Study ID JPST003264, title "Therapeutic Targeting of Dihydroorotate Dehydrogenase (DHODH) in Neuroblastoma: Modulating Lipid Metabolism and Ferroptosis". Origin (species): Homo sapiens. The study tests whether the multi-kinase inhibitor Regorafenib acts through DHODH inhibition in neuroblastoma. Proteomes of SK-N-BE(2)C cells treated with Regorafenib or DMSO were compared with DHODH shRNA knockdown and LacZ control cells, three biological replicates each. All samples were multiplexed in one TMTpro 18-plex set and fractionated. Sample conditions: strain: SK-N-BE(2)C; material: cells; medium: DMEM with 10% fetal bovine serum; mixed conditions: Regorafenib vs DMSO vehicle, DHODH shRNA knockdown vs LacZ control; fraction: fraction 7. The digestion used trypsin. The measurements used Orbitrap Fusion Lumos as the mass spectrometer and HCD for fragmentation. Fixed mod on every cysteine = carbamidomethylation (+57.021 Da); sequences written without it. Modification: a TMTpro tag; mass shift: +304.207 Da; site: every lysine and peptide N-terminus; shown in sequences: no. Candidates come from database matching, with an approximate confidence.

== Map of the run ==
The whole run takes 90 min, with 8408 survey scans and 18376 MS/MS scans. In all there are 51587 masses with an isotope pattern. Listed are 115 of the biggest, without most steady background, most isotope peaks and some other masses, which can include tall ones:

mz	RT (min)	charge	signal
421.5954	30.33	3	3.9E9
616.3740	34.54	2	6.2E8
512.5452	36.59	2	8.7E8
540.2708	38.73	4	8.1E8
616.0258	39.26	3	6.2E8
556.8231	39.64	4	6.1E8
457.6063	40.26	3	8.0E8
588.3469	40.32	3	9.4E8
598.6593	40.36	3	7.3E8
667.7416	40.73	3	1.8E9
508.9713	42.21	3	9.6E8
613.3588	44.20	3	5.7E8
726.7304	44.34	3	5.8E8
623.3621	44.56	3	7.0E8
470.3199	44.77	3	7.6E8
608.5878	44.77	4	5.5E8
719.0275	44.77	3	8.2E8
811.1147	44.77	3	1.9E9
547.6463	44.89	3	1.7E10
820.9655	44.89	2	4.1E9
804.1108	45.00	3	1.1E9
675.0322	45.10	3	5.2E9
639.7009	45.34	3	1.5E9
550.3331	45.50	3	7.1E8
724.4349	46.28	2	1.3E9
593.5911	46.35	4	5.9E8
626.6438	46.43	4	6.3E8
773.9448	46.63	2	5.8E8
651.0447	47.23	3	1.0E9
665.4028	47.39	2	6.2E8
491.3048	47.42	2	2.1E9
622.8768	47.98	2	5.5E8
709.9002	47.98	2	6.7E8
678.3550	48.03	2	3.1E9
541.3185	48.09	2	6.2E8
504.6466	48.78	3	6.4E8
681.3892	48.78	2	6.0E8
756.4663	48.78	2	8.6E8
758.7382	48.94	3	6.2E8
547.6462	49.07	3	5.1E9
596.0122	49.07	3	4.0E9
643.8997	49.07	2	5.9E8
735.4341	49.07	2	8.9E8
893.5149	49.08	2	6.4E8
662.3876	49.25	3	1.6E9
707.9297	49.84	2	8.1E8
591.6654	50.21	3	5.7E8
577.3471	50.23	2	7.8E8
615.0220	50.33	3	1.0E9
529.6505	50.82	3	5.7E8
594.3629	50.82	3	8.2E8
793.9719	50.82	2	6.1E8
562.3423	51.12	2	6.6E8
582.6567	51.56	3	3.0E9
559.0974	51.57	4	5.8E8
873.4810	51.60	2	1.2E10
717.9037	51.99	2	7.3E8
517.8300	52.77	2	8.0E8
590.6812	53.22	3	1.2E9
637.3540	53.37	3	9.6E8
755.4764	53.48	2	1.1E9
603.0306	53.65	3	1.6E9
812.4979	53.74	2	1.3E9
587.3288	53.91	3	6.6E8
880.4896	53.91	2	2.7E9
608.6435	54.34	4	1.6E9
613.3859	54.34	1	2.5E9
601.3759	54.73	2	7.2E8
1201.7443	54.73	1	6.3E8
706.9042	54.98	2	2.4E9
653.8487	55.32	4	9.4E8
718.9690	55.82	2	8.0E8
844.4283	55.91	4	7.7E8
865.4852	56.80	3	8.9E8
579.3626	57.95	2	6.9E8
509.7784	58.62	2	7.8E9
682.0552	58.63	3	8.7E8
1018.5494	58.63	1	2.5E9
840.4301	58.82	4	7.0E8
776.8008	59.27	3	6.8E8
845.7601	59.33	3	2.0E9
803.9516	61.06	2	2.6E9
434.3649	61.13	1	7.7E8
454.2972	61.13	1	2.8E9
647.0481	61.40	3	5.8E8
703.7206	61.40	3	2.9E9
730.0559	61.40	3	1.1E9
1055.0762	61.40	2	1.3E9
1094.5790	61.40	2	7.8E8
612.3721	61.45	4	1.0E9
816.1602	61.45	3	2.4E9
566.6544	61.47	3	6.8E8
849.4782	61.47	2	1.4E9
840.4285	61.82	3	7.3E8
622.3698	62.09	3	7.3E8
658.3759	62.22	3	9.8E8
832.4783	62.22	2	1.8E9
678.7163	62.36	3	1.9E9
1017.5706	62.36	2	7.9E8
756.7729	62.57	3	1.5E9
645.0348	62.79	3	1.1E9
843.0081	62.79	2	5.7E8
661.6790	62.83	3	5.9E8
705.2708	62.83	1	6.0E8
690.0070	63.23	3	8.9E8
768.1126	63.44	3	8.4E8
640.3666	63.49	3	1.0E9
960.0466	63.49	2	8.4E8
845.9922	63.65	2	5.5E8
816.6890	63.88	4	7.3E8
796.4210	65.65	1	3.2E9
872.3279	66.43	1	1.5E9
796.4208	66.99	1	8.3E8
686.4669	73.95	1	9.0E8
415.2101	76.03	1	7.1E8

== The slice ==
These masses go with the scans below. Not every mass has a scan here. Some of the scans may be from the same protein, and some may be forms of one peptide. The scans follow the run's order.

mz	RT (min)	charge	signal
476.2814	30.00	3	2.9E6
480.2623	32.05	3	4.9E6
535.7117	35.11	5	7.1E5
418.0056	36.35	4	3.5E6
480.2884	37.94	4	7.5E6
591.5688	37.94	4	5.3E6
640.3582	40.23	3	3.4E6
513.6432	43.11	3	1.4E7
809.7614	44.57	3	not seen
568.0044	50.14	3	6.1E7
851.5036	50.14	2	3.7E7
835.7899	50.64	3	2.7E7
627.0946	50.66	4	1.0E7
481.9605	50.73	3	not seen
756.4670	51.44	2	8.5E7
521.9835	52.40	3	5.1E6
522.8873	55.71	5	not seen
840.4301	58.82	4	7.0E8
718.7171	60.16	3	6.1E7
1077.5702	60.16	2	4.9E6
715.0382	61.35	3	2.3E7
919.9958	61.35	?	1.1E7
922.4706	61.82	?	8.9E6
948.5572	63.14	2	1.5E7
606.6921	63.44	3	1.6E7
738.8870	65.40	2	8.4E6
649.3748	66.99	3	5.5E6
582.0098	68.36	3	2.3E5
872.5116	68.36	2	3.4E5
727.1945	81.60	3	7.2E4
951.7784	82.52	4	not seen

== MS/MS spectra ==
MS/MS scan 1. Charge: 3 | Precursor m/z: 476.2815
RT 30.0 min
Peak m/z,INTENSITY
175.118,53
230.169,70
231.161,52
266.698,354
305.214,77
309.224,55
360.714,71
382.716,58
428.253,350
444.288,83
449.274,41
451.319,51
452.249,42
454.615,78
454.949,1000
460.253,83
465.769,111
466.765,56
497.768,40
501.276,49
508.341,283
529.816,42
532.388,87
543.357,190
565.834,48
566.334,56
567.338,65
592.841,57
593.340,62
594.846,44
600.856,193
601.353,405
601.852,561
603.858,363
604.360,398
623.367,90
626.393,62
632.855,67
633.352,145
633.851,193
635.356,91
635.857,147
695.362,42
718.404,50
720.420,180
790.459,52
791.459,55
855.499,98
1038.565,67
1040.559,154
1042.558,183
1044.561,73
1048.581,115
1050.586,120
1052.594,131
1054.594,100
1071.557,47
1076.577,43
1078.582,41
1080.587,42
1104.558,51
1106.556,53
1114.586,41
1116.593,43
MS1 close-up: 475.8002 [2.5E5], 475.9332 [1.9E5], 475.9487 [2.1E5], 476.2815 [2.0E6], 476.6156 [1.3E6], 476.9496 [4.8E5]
Interpreted peaks: 451.319 is y1, 508.341 is y2, 623.367 is y3, 720.420 is y4, 360.714 is y4 2+, 231.161 is b1 2+, 460.253 is b5 2+, 543.357 is b2-NH3, 855.499 is b5-CH4SO, 532.388 is a2, 454.949 is precursor-CH4SO 3+, 305.214 is intact tag
Call: RVM[Oxidation]PDGK [probable, 90%]

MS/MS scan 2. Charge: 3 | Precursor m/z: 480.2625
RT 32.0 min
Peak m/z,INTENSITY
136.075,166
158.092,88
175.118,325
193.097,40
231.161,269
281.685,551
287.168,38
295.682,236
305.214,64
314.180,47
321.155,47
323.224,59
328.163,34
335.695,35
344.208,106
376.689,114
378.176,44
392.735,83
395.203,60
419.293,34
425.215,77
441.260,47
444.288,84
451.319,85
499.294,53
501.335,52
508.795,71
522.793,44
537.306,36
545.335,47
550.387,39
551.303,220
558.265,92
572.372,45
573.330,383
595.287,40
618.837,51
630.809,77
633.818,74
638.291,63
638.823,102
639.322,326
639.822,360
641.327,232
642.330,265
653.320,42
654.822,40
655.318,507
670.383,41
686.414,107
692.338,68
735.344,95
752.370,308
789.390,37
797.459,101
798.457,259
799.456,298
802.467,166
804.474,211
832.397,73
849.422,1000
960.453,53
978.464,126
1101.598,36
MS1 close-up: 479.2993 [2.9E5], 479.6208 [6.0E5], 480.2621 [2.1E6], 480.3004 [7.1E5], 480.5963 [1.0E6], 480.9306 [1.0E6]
Interpreted peaks: 175.118 is y1, 395.203 is y3, 558.265 is y4, 655.318 is y5, 328.163 is y5 2+, 752.370 is y6, 376.689 is y6 2+, 849.422 is y7, 425.215 is y7 2+, 978.464 is y8, 231.161 is b1 2+, 295.682 is b2 2+, 344.208 is b3 2+, 392.735 is b4 2+, 441.260 is b5 2+, 522.793 is b6 2+, 1101.598 is b7, 551.303 is b7 2+, 158.092 is y1-NH3, 321.155 is y2-NH3, 378.176 is y3-NH3, 638.291 is y5-NH3, 735.344 is y6-NH3, 832.397 is y7-NH3, 960.453 is y8-H2O, 573.330 is b2-NH3, 287.168 is b2-NH3 2+, 670.383 is b3-NH3, 335.695 is b3-NH3 2+, 136.075 is immonium Y, 305.214 is intact tag
Call: REPPPYGYR [confident, 99%]

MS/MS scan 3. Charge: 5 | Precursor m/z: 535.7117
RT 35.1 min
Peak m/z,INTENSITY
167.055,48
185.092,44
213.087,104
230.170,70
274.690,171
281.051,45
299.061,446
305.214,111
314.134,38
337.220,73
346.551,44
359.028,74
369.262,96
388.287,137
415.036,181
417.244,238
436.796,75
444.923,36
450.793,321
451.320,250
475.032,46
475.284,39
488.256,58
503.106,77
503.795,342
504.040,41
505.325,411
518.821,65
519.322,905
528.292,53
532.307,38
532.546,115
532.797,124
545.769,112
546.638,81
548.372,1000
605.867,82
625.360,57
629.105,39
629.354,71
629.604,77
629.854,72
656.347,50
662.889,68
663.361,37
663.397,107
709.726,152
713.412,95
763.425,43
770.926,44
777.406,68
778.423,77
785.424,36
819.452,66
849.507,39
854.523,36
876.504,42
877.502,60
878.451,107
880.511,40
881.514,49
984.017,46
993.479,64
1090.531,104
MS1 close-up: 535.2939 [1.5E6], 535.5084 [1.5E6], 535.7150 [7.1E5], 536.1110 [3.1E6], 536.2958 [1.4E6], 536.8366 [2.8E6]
Interpreted peaks: 451.320 is y1, 548.372 is y2, 274.690 is y2 2+, 663.397 is y3, 778.423 is y4, 605.867 is y5 2+, 662.889 is y6 2+, 713.412 is y7 2+, 770.926 is y8 2+, 819.452 is y9 2+, 546.638 is y9 3+, 369.262 is b1 2+, 450.793 is b2 2+, 519.322 is b3 2+, 346.551 is b3 3+, 625.360 is b5 2+, 417.244 is b5 3+, 709.726 is b10 3+, 532.307 is precursor-NH3 5+, 185.092 is int PD-CO, 213.087 is int PD, 314.134 is int PDT, 663.361 is int KDD, 763.425 is int DTNK, 777.406 is int NKDD, 305.214 is intact tag
Call: KYHPDTNKDDPK [confident, 99%]

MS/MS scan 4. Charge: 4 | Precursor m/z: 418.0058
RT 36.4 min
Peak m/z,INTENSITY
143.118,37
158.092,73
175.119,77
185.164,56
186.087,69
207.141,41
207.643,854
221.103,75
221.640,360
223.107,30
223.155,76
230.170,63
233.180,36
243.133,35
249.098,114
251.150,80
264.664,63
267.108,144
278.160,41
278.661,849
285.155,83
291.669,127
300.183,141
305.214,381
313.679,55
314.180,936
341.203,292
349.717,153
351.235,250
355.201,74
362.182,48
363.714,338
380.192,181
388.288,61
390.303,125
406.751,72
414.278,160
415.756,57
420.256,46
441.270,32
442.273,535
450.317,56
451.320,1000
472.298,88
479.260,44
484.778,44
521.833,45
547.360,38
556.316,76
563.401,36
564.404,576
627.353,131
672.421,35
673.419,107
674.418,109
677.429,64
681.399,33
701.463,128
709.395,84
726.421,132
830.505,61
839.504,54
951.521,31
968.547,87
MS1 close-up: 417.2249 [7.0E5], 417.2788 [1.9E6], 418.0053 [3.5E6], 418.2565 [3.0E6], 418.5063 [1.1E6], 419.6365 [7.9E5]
Interpreted peaks: 451.320 is y1, 564.404 is y2, 701.463 is y3, 351.235 is y3 2+, 830.505 is y4, 415.756 is y4 2+, 472.298 is y5 2+, 521.833 is y6 2+, 442.273 is b1, 221.640 is b1 2+, 556.316 is b2, 278.661 is b2 2+, 627.353 is b3, 314.180 is b3 2+, 726.421 is b4, 363.714 is b4 2+, 839.504 is b5, 420.256 is b5 2+, 968.547 is b6, 484.778 is b6 2+, 406.751 is y4-H2O 2+, 709.395 is b4-NH3, 355.201 is b4-NH3 2+, 951.521 is b6-NH3, 414.278 is a1, 158.092 is int NA-CO, 186.087 is int NA, 223.155 is int HL-CO, 243.133 is int IE, 249.098 is int EH-H2O, 251.150 is int HL, 267.108 is int EH, 285.155 is int NAV, 362.182 is int IEH-H2O, 380.192 is int IEH, 479.260 is int VIEH, 305.214 is intact tag
Call: HNAVIEHLK [confident, 99%]

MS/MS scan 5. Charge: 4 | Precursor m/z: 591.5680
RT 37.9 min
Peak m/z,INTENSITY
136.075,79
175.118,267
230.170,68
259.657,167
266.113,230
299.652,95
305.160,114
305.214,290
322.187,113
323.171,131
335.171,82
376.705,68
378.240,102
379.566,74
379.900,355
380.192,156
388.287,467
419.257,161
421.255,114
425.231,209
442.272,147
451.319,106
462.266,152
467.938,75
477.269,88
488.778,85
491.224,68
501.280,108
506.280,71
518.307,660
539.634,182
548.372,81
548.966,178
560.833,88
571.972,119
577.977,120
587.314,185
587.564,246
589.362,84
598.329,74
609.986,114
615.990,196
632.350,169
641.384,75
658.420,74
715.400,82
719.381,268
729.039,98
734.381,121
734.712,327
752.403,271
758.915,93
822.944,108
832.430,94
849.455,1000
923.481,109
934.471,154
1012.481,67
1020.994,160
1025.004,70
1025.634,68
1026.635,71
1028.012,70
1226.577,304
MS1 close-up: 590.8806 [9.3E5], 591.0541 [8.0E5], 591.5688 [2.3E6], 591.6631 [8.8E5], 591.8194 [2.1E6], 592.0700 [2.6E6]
Interpreted peaks: 175.118 is y1, 322.187 is y2, 421.255 is y3, 518.307 is y4, 259.657 is y4 2+, 632.350 is y5, 719.381 is y6, 934.471 is y8, 1226.577 is y10, 379.900 is b4 3+, 715.400 is b6 2+, 477.269 is b6 3+, 758.915 is b7 2+, 506.280 is b7 3+, 822.944 is b8 2+, 548.966 is b8 3+, 577.977 is b9 3+, 923.481 is b10 2+, 615.990 is b10 3+, 305.160 is y2-NH3, 501.280 is y4-NH3, 560.833 is b4-NH3 2+, 587.314 is precursor-NH3 4+, 136.075 is immonium Y, 305.214 is intact tag, 587.564 is precursor-NH3 4+ iso1
Call: KREDYESQSNPVFR [confident, 99%]

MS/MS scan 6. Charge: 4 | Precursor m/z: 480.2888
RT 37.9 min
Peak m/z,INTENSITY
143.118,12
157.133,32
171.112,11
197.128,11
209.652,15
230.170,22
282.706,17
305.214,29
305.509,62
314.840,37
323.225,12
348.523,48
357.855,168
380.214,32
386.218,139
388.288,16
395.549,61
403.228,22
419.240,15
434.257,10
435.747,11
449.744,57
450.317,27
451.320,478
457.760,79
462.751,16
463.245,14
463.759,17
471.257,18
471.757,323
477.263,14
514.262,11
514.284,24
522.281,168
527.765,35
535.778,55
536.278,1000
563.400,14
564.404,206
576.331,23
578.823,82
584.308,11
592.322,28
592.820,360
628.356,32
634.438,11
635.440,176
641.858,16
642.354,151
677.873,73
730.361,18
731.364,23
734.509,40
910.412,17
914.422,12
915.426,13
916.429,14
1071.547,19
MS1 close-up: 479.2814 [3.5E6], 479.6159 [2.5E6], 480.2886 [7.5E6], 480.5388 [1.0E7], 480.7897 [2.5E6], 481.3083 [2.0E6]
Interpreted peaks: 451.320 is y1, 564.404 is y2, 282.706 is y2 2+, 635.440 is y3, 734.509 is y4, 403.228 is b4 2+, 471.757 is b5 2+, 314.840 is b5 3+, 1071.547 is b6, 536.278 is b6 2+, 357.855 is b6 3+, 592.820 is b7 2+, 395.549 is b7 3+, 642.354 is b8 2+, 677.873 is b9 2+, 462.751 is b5-H2O 2+, 463.245 is b5-NH3 2+, 527.765 is b6-NH3 2+, 584.308 is b7-NH3 2+, 143.118 is int VA-CO, 171.112 is int VA, 305.214 is intact tag
Call: NRETHEIVALK [confident, 99%]

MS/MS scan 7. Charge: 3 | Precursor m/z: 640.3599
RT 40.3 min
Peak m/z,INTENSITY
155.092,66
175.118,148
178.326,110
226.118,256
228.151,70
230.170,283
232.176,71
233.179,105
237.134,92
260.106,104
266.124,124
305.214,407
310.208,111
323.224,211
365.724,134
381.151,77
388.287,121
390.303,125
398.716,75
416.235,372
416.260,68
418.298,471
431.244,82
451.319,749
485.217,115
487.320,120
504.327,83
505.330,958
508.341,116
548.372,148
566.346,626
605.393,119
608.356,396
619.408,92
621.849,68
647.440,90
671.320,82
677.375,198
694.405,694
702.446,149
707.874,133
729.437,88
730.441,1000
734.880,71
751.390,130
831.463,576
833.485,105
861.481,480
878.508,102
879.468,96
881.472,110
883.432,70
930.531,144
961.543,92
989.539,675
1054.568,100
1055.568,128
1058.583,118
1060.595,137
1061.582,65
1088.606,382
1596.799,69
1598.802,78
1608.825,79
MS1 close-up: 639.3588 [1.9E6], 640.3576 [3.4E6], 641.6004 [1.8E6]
Interpreted peaks: 451.319 is y1, 566.346 is y2, 694.405 is y3, 831.463 is y4, 416.235 is y4 2+, 930.531 is y5, 1058.583 is y6, 707.874 is y9 2+, 751.390 is y10 2+, 418.298 is b1, 505.330 is b2, 730.441 is b4, 861.481 is b5, 989.539 is b6, 1088.606 is b7, 734.880 is b10 2+, 487.320 is b2-H2O, 390.303 is a1, 702.446 is a4, 833.485 is a5, 961.543 is a6, 226.118 is int PQ, 237.134 is int VH, 260.106 is int QM, 266.124 is int HQ, 381.151 is int HQD, 485.217 is int PQMQ, 305.214 is intact tag
Call: LSPQMQVHQDK [confident, 99%]

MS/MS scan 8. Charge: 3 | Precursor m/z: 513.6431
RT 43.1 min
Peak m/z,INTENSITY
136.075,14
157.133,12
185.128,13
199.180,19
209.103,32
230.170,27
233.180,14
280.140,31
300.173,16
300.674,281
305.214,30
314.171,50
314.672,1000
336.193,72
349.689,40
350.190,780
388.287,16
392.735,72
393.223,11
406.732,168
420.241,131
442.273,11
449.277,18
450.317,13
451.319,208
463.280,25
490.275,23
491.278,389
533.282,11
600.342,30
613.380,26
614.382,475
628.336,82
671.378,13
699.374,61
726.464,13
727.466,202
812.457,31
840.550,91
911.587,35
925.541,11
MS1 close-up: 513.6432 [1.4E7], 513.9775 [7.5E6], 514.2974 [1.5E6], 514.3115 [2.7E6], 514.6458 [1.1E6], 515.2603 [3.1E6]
Interpreted peaks: 451.319 is y1, 614.382 is y2, 727.466 is y3, 840.550 is y4, 911.587 is y5, 420.241 is b1, 491.278 is b2, 628.336 is b3, 314.672 is b3 2+, 699.374 is b4, 350.190 is b4 2+, 812.457 is b5, 406.732 is b5 2+, 925.541 is b6, 600.342 is a3, 671.378 is a4, 157.133 is int AL-CO, 185.128 is int AL, 209.103 is int AH, 280.140 is int AHA, 393.223 is int AHAL, 136.075 is immonium Y, 305.214 is intact tag
Call: DAHALIYK [confident, 99%]

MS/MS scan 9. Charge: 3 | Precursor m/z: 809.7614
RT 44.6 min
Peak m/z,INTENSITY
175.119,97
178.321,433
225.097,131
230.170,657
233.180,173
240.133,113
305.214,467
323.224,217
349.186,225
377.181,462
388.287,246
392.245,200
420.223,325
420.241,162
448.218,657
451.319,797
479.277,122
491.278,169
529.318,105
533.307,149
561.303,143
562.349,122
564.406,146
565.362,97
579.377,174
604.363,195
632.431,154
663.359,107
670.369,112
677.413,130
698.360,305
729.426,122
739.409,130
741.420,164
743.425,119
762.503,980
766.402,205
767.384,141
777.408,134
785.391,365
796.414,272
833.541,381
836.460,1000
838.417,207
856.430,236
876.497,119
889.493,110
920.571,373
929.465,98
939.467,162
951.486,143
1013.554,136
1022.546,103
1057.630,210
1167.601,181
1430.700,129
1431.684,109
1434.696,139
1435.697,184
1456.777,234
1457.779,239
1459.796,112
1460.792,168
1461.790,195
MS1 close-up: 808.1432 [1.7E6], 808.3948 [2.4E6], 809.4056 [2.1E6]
Interpreted peaks: 451.319 is y1, 579.377 is y2, 739.409 is y3, 836.460 is y4, 951.486 is y5, 392.245 is b1, 479.277 is b2, 766.402 is b4, 929.465 is b5, 796.414 is b8 2+, 562.349 is y2-NH3, 663.359 is int KDD, 305.214 is intact tag
Call: SSWTYKDDPCQK [confident, 99%]

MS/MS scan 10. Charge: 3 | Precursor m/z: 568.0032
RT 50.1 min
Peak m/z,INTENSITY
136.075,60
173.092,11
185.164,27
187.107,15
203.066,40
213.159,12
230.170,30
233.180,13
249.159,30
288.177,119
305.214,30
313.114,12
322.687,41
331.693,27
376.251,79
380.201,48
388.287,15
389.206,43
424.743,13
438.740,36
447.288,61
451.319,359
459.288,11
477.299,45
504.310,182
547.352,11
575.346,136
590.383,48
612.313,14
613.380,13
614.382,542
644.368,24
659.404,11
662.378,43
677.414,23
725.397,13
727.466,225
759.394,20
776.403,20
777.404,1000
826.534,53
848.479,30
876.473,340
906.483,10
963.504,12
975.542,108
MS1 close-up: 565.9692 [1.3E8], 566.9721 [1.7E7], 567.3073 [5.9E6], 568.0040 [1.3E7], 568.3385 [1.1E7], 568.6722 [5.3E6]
Interpreted peaks: 451.319 is y1, 614.382 is y2, 727.466 is y3, 826.534 is y4, 376.251 is b1, 447.288 is b2, 504.310 is b3, 575.346 is b4, 662.378 is b5, 777.404 is b6, 876.473 is b7, 975.542 is b8, 644.368 is b5-H2O, 759.394 is b6-H2O, 547.352 is a4, 848.479 is a7, 185.164 is int VL-CO, 203.066 is int SD, 213.159 is int VL, 136.075 is immonium Y, 305.214 is intact tag
Call: AAGASDVVLYK [confident, 99%]

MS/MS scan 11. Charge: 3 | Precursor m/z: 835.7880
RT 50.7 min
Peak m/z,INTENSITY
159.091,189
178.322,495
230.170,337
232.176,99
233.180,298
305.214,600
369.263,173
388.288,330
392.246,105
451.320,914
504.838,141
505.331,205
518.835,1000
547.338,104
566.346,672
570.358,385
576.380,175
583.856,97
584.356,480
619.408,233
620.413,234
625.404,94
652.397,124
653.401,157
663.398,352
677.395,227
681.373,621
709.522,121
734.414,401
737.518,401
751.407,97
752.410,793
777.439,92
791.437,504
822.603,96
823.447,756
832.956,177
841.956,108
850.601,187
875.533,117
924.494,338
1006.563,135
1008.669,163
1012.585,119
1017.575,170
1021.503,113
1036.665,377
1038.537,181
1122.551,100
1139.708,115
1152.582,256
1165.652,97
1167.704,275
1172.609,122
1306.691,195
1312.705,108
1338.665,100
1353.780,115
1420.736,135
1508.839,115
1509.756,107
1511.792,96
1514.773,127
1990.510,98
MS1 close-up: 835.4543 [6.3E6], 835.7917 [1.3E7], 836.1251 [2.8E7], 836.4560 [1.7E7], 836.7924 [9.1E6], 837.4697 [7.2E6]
Interpreted peaks: 451.320 is y1, 566.346 is y2, 681.373 is y3, 752.410 is y4, 823.447 is y5, 924.494 is y6, 1038.537 is y7, 1152.582 is y8, 1338.665 is y9, 737.518 is b1, 369.263 is b1 2+, 850.601 is b2, 1036.665 is b4, 518.835 is b4 2+, 1167.704 is b5, 584.356 is b5 2+, 1353.780 is b6, 677.395 is b6 2+, 734.414 is b7 2+, 791.437 is b8 2+, 841.956 is b9 2+, 1021.503 is y7-NH3, 832.956 is b9-H2O 2+, 709.522 is a1, 822.603 is a2, 1008.669 is a4, 1139.708 is a5, 159.091 is immonium W, 305.214 is intact tag
Call: KLGEMWNNTAADDK [confident, 99%]

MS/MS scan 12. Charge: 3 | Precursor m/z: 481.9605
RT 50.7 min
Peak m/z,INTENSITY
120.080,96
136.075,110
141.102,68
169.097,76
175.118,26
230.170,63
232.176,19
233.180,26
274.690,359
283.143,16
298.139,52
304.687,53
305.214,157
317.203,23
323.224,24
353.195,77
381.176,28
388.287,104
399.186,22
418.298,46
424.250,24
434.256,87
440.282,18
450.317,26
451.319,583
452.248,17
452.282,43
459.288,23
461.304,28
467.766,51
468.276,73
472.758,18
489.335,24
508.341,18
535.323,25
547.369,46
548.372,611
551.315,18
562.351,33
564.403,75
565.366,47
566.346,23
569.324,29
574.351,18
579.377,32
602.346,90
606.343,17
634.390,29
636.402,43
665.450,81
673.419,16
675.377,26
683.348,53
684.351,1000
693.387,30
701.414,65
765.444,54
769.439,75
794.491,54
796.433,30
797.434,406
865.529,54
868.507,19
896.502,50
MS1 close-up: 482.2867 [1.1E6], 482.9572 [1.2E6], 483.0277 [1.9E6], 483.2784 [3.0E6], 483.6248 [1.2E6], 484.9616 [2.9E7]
Interpreted peaks: 451.319 is y1, 548.372 is y2, 274.690 is y2 2+, 468.276 is b1, 569.324 is b2, 684.351 is b3, 797.434 is b4, 896.502 is b5, 551.315 is b2-H2O, 440.282 is a1, 769.439 is a4, 868.507 is a5, 136.075 is immonium Y, 305.214 is intact tag
Call: YTDLVPK [probable, 95%]

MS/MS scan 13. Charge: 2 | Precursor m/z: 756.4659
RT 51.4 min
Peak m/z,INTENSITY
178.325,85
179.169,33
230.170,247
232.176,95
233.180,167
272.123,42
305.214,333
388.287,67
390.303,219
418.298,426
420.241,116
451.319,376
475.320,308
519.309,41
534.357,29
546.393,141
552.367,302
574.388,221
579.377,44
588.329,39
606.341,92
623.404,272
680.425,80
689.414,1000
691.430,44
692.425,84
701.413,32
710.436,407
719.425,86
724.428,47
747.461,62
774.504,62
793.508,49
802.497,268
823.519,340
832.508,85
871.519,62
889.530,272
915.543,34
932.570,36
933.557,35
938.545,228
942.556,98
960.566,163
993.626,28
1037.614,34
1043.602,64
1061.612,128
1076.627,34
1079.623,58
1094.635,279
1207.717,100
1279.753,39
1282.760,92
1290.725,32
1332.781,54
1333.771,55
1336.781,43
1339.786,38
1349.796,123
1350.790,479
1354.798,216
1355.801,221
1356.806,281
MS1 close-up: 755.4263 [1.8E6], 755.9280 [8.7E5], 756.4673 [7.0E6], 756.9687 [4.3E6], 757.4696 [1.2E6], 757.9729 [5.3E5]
Interpreted peaks: 451.319 is y1, 552.367 is y2, 623.404 is y3, 710.436 is y4, 823.519 is y5, 938.545 is y6, 1037.614 is y7, 519.309 is y7 2+, 1094.635 is y8, 418.298 is b1, 475.320 is b2, 574.388 is b3, 689.414 is b4, 802.497 is b5, 889.530 is b6, 960.566 is b7, 1061.612 is b8, 534.357 is y2-H2O, 692.425 is y4-H2O, 1076.627 is y8-H2O, 871.519 is b6-H2O, 942.556 is b7-H2O, 1043.602 is b8-H2O, 390.303 is a1, 546.393 is a3, 774.504 is a5, 932.570 is a7, 747.461 is precursor-H2O 2+, 272.123 is int GVD, 305.214 is intact tag
Call: LGVDISATK [confident, 99%]

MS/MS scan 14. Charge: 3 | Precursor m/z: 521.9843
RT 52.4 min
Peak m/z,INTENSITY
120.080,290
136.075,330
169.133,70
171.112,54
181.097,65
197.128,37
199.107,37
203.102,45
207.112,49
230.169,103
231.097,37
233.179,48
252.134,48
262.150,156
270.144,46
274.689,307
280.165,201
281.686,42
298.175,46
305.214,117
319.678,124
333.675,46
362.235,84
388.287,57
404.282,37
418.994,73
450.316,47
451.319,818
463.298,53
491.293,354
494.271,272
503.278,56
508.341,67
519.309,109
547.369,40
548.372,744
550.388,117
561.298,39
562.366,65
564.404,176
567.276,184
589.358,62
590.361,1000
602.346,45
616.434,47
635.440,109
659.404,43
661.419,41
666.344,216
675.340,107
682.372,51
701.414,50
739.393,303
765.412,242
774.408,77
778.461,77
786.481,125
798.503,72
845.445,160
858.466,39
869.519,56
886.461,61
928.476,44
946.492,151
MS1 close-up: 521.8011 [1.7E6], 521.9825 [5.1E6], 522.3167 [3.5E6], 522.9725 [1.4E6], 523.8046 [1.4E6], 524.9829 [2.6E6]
Interpreted peaks: 451.319 is y1, 548.372 is y2, 274.689 is y2 2+, 778.461 is y4, 491.293 is b1, 590.361 is b2, 786.481 is b4, 659.404 is y3-H2O, 869.519 is b5-H2O, 463.298 is a1, 562.366 is a2, 169.133 is int VP-CO, 197.128 is int VP, 203.102 is int TE-CO, 231.097 is int TE, 280.165 is int PVT-H2O, 298.175 is int PVT, 305.214 is intact tag
Call: WVPVTEPK [confident, 99%]

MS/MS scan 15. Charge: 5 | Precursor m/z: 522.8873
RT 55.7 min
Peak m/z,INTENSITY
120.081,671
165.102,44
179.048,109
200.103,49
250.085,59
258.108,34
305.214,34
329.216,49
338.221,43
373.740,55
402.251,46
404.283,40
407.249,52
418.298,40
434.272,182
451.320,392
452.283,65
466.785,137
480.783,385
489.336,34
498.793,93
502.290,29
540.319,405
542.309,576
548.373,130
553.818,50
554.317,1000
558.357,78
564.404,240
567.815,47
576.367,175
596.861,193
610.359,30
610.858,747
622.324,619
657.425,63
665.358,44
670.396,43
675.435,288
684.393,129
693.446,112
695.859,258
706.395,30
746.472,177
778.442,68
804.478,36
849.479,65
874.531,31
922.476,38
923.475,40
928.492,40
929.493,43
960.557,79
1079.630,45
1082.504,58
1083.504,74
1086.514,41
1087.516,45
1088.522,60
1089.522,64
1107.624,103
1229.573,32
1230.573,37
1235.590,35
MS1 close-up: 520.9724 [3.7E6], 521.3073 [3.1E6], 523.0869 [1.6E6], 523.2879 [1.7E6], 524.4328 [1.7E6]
Interpreted peaks: 451.320 is y1, 548.373 is y2, 434.272 is y4 2+, 498.793 is y5 2+, 542.309 is y6 2+, 622.324 is y7 2+, 695.859 is y8 2+, 407.249 is b5 2+, 960.557 is b6, 480.783 is b6 2+, 1107.624 is b7, 554.317 is b7 2+, 610.858 is b8 2+, 684.393 is b9 2+, 1079.630 is a7, 120.081 is immonium F, 305.214 is intact tag
Call: RPPSAFFLFCSEYRPK [confident, 99%]

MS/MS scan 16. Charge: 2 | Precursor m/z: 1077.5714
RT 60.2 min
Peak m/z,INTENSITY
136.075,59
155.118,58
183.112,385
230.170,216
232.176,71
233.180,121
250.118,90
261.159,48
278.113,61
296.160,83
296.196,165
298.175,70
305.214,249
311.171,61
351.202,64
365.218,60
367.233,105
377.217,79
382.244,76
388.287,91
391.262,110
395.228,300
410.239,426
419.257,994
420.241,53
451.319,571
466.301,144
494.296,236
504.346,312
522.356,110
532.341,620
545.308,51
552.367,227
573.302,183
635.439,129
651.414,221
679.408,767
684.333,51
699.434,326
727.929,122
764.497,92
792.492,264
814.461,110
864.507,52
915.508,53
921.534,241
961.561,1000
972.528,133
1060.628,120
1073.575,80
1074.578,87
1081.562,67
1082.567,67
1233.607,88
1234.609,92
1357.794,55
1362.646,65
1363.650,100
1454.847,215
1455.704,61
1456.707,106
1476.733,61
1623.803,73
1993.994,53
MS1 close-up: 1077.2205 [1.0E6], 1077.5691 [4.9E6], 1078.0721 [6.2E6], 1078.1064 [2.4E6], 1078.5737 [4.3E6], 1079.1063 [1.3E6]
Interpreted peaks: 451.319 is y1, 552.367 is y2, 699.434 is y3, 814.461 is y4, 915.508 is y5, 972.528 is y6, 1073.575 is y7, 1233.607 is y8, 1362.646 is y9, 419.257 is b1, 532.341 is b2, 679.408 is b3, 792.492 is b4, 921.534 is b5, 1081.562 is b6, 1455.704 is b10, 391.262 is a1, 504.346 is a2, 651.414 is a3, 764.497 is a4, 261.159 is int IF, 305.214 is intact tag, 1074.578 is y7 iso1, 1082.567 is b6 iso1, 1234.609 is y8 iso1, 1363.650 is y9 iso1, 1456.707 is b10 iso1
Call: NIFIECTGTDFTK [confident, 99%]

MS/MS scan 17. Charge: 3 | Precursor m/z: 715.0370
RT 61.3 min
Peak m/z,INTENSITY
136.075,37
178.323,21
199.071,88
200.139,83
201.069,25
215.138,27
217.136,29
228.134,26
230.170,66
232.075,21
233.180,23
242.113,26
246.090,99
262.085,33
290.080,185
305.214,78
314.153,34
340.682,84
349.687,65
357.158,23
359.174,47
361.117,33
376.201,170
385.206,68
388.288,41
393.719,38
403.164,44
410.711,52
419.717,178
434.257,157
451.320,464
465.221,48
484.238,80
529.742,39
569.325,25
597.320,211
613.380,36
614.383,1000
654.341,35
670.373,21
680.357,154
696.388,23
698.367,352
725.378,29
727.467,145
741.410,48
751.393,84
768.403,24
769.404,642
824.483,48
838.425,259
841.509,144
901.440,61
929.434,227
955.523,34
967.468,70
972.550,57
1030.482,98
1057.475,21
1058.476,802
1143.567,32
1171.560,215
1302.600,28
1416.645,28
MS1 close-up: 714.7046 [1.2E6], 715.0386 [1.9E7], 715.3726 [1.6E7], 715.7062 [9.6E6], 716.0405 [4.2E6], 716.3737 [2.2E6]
Interpreted peaks: 451.320 is y1, 614.383 is y2, 727.467 is y3, 841.509 is y4, 972.550 is y5, 434.257 is b1, 597.320 is b2, 698.367 is b3, 769.404 is b4, 929.434 is b5, 1058.476 is b6, 1171.560 is b7, 1302.600 is b8, 1416.645 is b9, 824.483 is y4-NH3, 955.523 is y5-NH3, 680.357 is b3-H2O, 751.393 is b4-H2O, 569.325 is a2, 670.373 is a3, 741.410 is a4, 901.440 is a5, 1030.482 is a6, 1143.567 is a7, 200.139 is int NI-CO, 228.134 is int NI, 232.075 is int AC, 246.090 is int MN, 262.085 is int CE-CO, 290.080 is int CE, 359.174 is int LMN, 361.117 is int ACE, 403.164 is int CEL, 136.075 is immonium Y, 305.214 is intact tag
Call: EYTACELMNIYK [confident, 99%]

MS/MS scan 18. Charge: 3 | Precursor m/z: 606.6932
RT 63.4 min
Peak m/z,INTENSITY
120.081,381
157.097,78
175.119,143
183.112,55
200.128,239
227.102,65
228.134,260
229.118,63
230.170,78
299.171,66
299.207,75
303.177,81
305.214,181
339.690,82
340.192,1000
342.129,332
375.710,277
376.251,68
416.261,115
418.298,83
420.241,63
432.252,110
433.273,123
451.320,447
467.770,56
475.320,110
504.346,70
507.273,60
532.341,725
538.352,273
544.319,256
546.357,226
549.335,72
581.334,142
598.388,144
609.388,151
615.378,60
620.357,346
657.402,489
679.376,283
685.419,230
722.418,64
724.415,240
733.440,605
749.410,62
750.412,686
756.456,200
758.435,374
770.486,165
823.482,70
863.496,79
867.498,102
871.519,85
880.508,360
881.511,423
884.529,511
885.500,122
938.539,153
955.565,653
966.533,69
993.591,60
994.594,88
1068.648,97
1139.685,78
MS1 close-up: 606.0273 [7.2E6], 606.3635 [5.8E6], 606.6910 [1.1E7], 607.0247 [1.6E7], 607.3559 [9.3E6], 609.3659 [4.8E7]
Interpreted peaks: 175.119 is y1, 303.177 is y2, 416.261 is y3, 544.319 is y4, 657.402 is y5, 770.486 is y6, 884.529 is y7, 955.565 is y8, 1068.648 is y9, 1139.685 is y10, 376.251 is b1, 433.273 is b2, 532.341 is b3, 679.376 is b4, 750.412 is b5, 863.496 is b6, 867.498 is y7-NH3, 938.539 is y8-NH3, 615.378 is b4-CH4SO, 504.346 is a3, 722.418 is a5, 299.171 is int LAN, 305.214 is intact tag
Call: AGVM[Oxidation]ALANLLQIQR [probable, 90%]

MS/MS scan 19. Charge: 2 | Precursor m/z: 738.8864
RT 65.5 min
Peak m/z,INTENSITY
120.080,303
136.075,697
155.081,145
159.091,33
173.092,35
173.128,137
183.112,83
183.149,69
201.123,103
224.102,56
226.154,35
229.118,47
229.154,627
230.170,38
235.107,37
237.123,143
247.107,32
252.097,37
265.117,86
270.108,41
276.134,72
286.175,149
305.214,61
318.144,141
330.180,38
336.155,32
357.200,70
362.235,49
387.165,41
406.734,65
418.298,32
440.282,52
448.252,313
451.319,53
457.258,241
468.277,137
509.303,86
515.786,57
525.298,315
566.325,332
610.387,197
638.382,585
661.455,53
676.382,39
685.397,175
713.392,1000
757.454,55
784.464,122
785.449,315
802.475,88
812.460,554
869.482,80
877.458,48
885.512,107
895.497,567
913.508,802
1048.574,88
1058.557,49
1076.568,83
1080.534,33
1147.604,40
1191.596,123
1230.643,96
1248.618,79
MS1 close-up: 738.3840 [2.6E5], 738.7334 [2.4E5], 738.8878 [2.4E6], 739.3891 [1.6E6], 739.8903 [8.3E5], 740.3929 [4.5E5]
Interpreted peaks: 229.154 is y2, 286.175 is y3, 468.277 is b1, 525.298 is b2, 638.382 is b3, 785.449 is b4, 913.508 is b5, 1076.568 is b6, 1191.596 is b7, 1248.618 is b8, 895.497 is b5-H2O, 1058.557 is b6-H2O, 440.282 is a1, 610.387 is a3, 757.454 is a4, 885.512 is a5, 1048.574 is a6, 155.081 is int GP, 270.108 is int DGP, 276.134 is int FQ, 120.080 is immonium F, 136.075 is immonium Y, 305.214 is intact tag
Call: YGIFQYDGPL [confident, 99%]

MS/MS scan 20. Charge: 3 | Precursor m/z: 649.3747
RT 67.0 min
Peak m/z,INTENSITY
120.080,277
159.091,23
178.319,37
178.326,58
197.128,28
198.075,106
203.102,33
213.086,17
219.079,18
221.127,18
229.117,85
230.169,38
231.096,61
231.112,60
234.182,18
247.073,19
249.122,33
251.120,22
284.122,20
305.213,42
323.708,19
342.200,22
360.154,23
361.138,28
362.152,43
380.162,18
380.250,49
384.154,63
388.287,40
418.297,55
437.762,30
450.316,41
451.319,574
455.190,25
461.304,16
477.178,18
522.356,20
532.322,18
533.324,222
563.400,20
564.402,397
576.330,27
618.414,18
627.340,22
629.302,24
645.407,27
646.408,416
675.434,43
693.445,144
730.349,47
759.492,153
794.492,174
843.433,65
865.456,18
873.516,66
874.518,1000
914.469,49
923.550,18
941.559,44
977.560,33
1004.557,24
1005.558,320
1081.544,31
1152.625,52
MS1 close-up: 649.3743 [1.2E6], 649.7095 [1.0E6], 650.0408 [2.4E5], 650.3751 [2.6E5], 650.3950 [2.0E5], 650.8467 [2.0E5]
Interpreted peaks: 451.319 is y1, 564.402 is y2, 693.445 is y3, 794.492 is y4, 941.559 is y5, 418.297 is b1, 533.324 is b2, 646.408 is b3, 759.492 is b4, 874.518 is b5, 1005.558 is b6, 1152.625 is b7, 675.434 is y3-H2O, 923.550 is y5-H2O, 618.414 is a3, 977.560 is a6, 203.102 is int TE-CO, 213.086 is int TE-H2O, 219.079 is int DM-CO, 221.127 is int FT-CO, 229.117 is int DI, 231.096 is int TE, 231.112 is int FT-H2O, 247.073 is int DM, 249.122 is int FT, 342.200 is int DIL, 362.152 is int MFT-H2O, 380.162 is int MFT, 120.080 is immonium F, 305.213 is intact tag
Call: LDILDMFTEIK [confident, 99%]

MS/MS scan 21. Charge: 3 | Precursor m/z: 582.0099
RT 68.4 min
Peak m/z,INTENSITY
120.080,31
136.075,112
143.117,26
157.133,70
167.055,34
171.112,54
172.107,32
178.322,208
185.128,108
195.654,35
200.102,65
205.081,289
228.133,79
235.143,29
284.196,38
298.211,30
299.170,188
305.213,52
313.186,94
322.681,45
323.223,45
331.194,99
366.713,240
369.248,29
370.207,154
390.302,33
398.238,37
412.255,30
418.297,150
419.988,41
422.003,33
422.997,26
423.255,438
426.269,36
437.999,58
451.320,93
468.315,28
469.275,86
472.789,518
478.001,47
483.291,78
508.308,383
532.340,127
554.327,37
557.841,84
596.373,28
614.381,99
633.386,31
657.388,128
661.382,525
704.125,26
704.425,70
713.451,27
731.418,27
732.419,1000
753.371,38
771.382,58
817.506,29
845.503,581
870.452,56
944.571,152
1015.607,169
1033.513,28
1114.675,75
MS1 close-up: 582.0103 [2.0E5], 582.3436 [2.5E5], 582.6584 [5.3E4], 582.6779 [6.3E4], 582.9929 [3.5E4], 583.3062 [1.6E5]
Interpreted peaks: 205.081 is y2, 418.297 is b1, 532.340 is b2, 661.382 is b3, 732.419 is b4, 845.503 is b5, 944.571 is b6, 1015.607 is b7, 1114.675 is b8, 390.302 is a1, 633.386 is a3, 704.425 is a4, 817.506 is a5, 143.117 is int VA-CO, 157.133 is int AI-CO, 171.112 is int VA, 172.107 is int QA-CO, 185.128 is int AI, 200.102 is int QA, 228.133 is int VQ, 284.196 is int AIV, 298.211 is int AII, 299.170 is int AVQ, 313.186 is int QAI, 369.248 is int AIIA, 370.207 is int AVQA, 398.238 is int VAVQ, 412.255 is int VQAI, 426.269 is int QAII, 305.213 is intact tag
Call: INEAIVAVQAIIAD [confident, 99%]

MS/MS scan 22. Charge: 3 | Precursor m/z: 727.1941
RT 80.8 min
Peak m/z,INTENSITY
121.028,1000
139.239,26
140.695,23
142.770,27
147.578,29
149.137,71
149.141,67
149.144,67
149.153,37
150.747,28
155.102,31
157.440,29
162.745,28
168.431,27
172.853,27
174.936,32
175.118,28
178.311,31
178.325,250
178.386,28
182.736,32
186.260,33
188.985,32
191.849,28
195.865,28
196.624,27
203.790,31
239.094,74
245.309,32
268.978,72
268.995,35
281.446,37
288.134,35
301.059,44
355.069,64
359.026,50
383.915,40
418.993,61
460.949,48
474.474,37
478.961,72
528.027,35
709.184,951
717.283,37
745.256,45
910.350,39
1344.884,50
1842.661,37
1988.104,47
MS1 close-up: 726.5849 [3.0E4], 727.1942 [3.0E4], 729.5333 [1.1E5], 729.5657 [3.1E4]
Interpreted peaks: -
Call: not identified

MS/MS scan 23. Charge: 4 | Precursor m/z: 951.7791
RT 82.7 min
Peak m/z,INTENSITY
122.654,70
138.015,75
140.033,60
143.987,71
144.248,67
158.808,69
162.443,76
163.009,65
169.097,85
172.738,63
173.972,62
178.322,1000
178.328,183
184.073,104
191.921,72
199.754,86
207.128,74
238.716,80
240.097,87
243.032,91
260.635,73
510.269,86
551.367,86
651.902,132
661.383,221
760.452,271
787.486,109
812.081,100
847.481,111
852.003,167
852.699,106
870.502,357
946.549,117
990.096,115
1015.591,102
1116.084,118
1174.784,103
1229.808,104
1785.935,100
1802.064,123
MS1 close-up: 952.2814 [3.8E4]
Interpreted peaks: -
Call: not identified

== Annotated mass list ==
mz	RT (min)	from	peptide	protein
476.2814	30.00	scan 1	RVM[Oxidation]PDGK	FARSB
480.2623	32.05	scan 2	REPPPYGYR	SNW1
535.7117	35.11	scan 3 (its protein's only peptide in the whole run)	KYHPDTNKDDPK	DNAJA3 (rests on one peptide)
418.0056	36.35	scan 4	HNAVIEHLK	BPTF
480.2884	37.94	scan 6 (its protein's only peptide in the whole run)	NRETHEIVALK	CDK5 (rests on one peptide)
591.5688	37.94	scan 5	KREDYESQSNPVFR	CLCC1
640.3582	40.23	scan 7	LSPQMQVHQDK	BPTF
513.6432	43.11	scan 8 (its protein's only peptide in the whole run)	DAHALIYK	MRPL39 (rests on one peptide)
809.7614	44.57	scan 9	SSWTYKDDPCQK	CLCC1
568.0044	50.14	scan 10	AAGASDVVLYK	FARSB
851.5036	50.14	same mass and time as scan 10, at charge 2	AAGASDVVLYK	FARSB
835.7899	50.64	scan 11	KLGEMWNNTAADDK	HMGB1 (or a close relative)
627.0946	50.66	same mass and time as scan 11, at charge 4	KLGEMWNNTAADDK	HMGB1 (or a close relative)
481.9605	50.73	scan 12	YTDLVPK	SNW1
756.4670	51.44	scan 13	LGVDISATK	FARSB
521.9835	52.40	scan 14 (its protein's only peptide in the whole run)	WVPVTEPK	BCL7A (rests on one peptide)
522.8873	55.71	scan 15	RPPSAFFLFCSEYRPK	HMGB1
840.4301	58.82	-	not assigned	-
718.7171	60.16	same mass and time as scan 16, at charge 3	NIFIECTGTDFTK	FARSB
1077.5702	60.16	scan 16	NIFIECTGTDFTK	FARSB
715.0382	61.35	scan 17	EYTACELMNIYK	FARSB
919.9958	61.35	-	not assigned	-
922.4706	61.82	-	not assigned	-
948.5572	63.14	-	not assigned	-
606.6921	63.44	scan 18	AGVM[Oxidation]ALANLLQIQR	RTRAF
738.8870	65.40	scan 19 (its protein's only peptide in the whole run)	YGIFQYDGPL	ARMT1 (rests on one peptide)
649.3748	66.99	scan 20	LDILDMFTEIK	ADSS2
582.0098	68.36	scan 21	INEAIVAVQAIIAD	RTRAF
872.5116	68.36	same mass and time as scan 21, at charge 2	INEAIVAVQAIIAD	RTRAF
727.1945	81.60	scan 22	not assigned	-
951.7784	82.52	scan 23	not assigned	-

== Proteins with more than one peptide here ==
- Scans 1, 10, 13, 16 and 17: 5 peptides of Phenylalanine--tRNA ligase beta subunit (FARSB, Q9NSD9). These scans cover residues 54-64, 98-104, 191-202, 250-262 and 427-435 of its 589 residues.
- Scans 2 and 12: 2 peptides of SNW domain-containing protein 1 (SNW1, Q13573). These scans cover residues 39-47 and 116-122 of its 536 residues.
- Scans 4 and 7: 2 peptides of Nucleosome-remodeling factor subunit BPTF (BPTF, Q12830). These scans cover residues 2369-2379 and 2670-2678 of its 3046 residues.
- Scans 5 and 9: 2 peptides of Chloride channel CLIC-like protein 1 (CLCC1, Q96S66). These scans cover residues 85-98 and 270-281 of its 551 residues.
- Scans 11 and 15: 2 peptides of High mobility group protein B1 (HMGB1, P09429). These scans cover residues 97-112 and 128-141 of its 215 residues. 1 of the peptides could also come from a close relative.
- Scans 18 and 21: 2 peptides of RNA transcription, translation and transport factor protein (RTRAF, Q9Y224). These scans cover residues 132-145 and 219-232 of its 244 residues.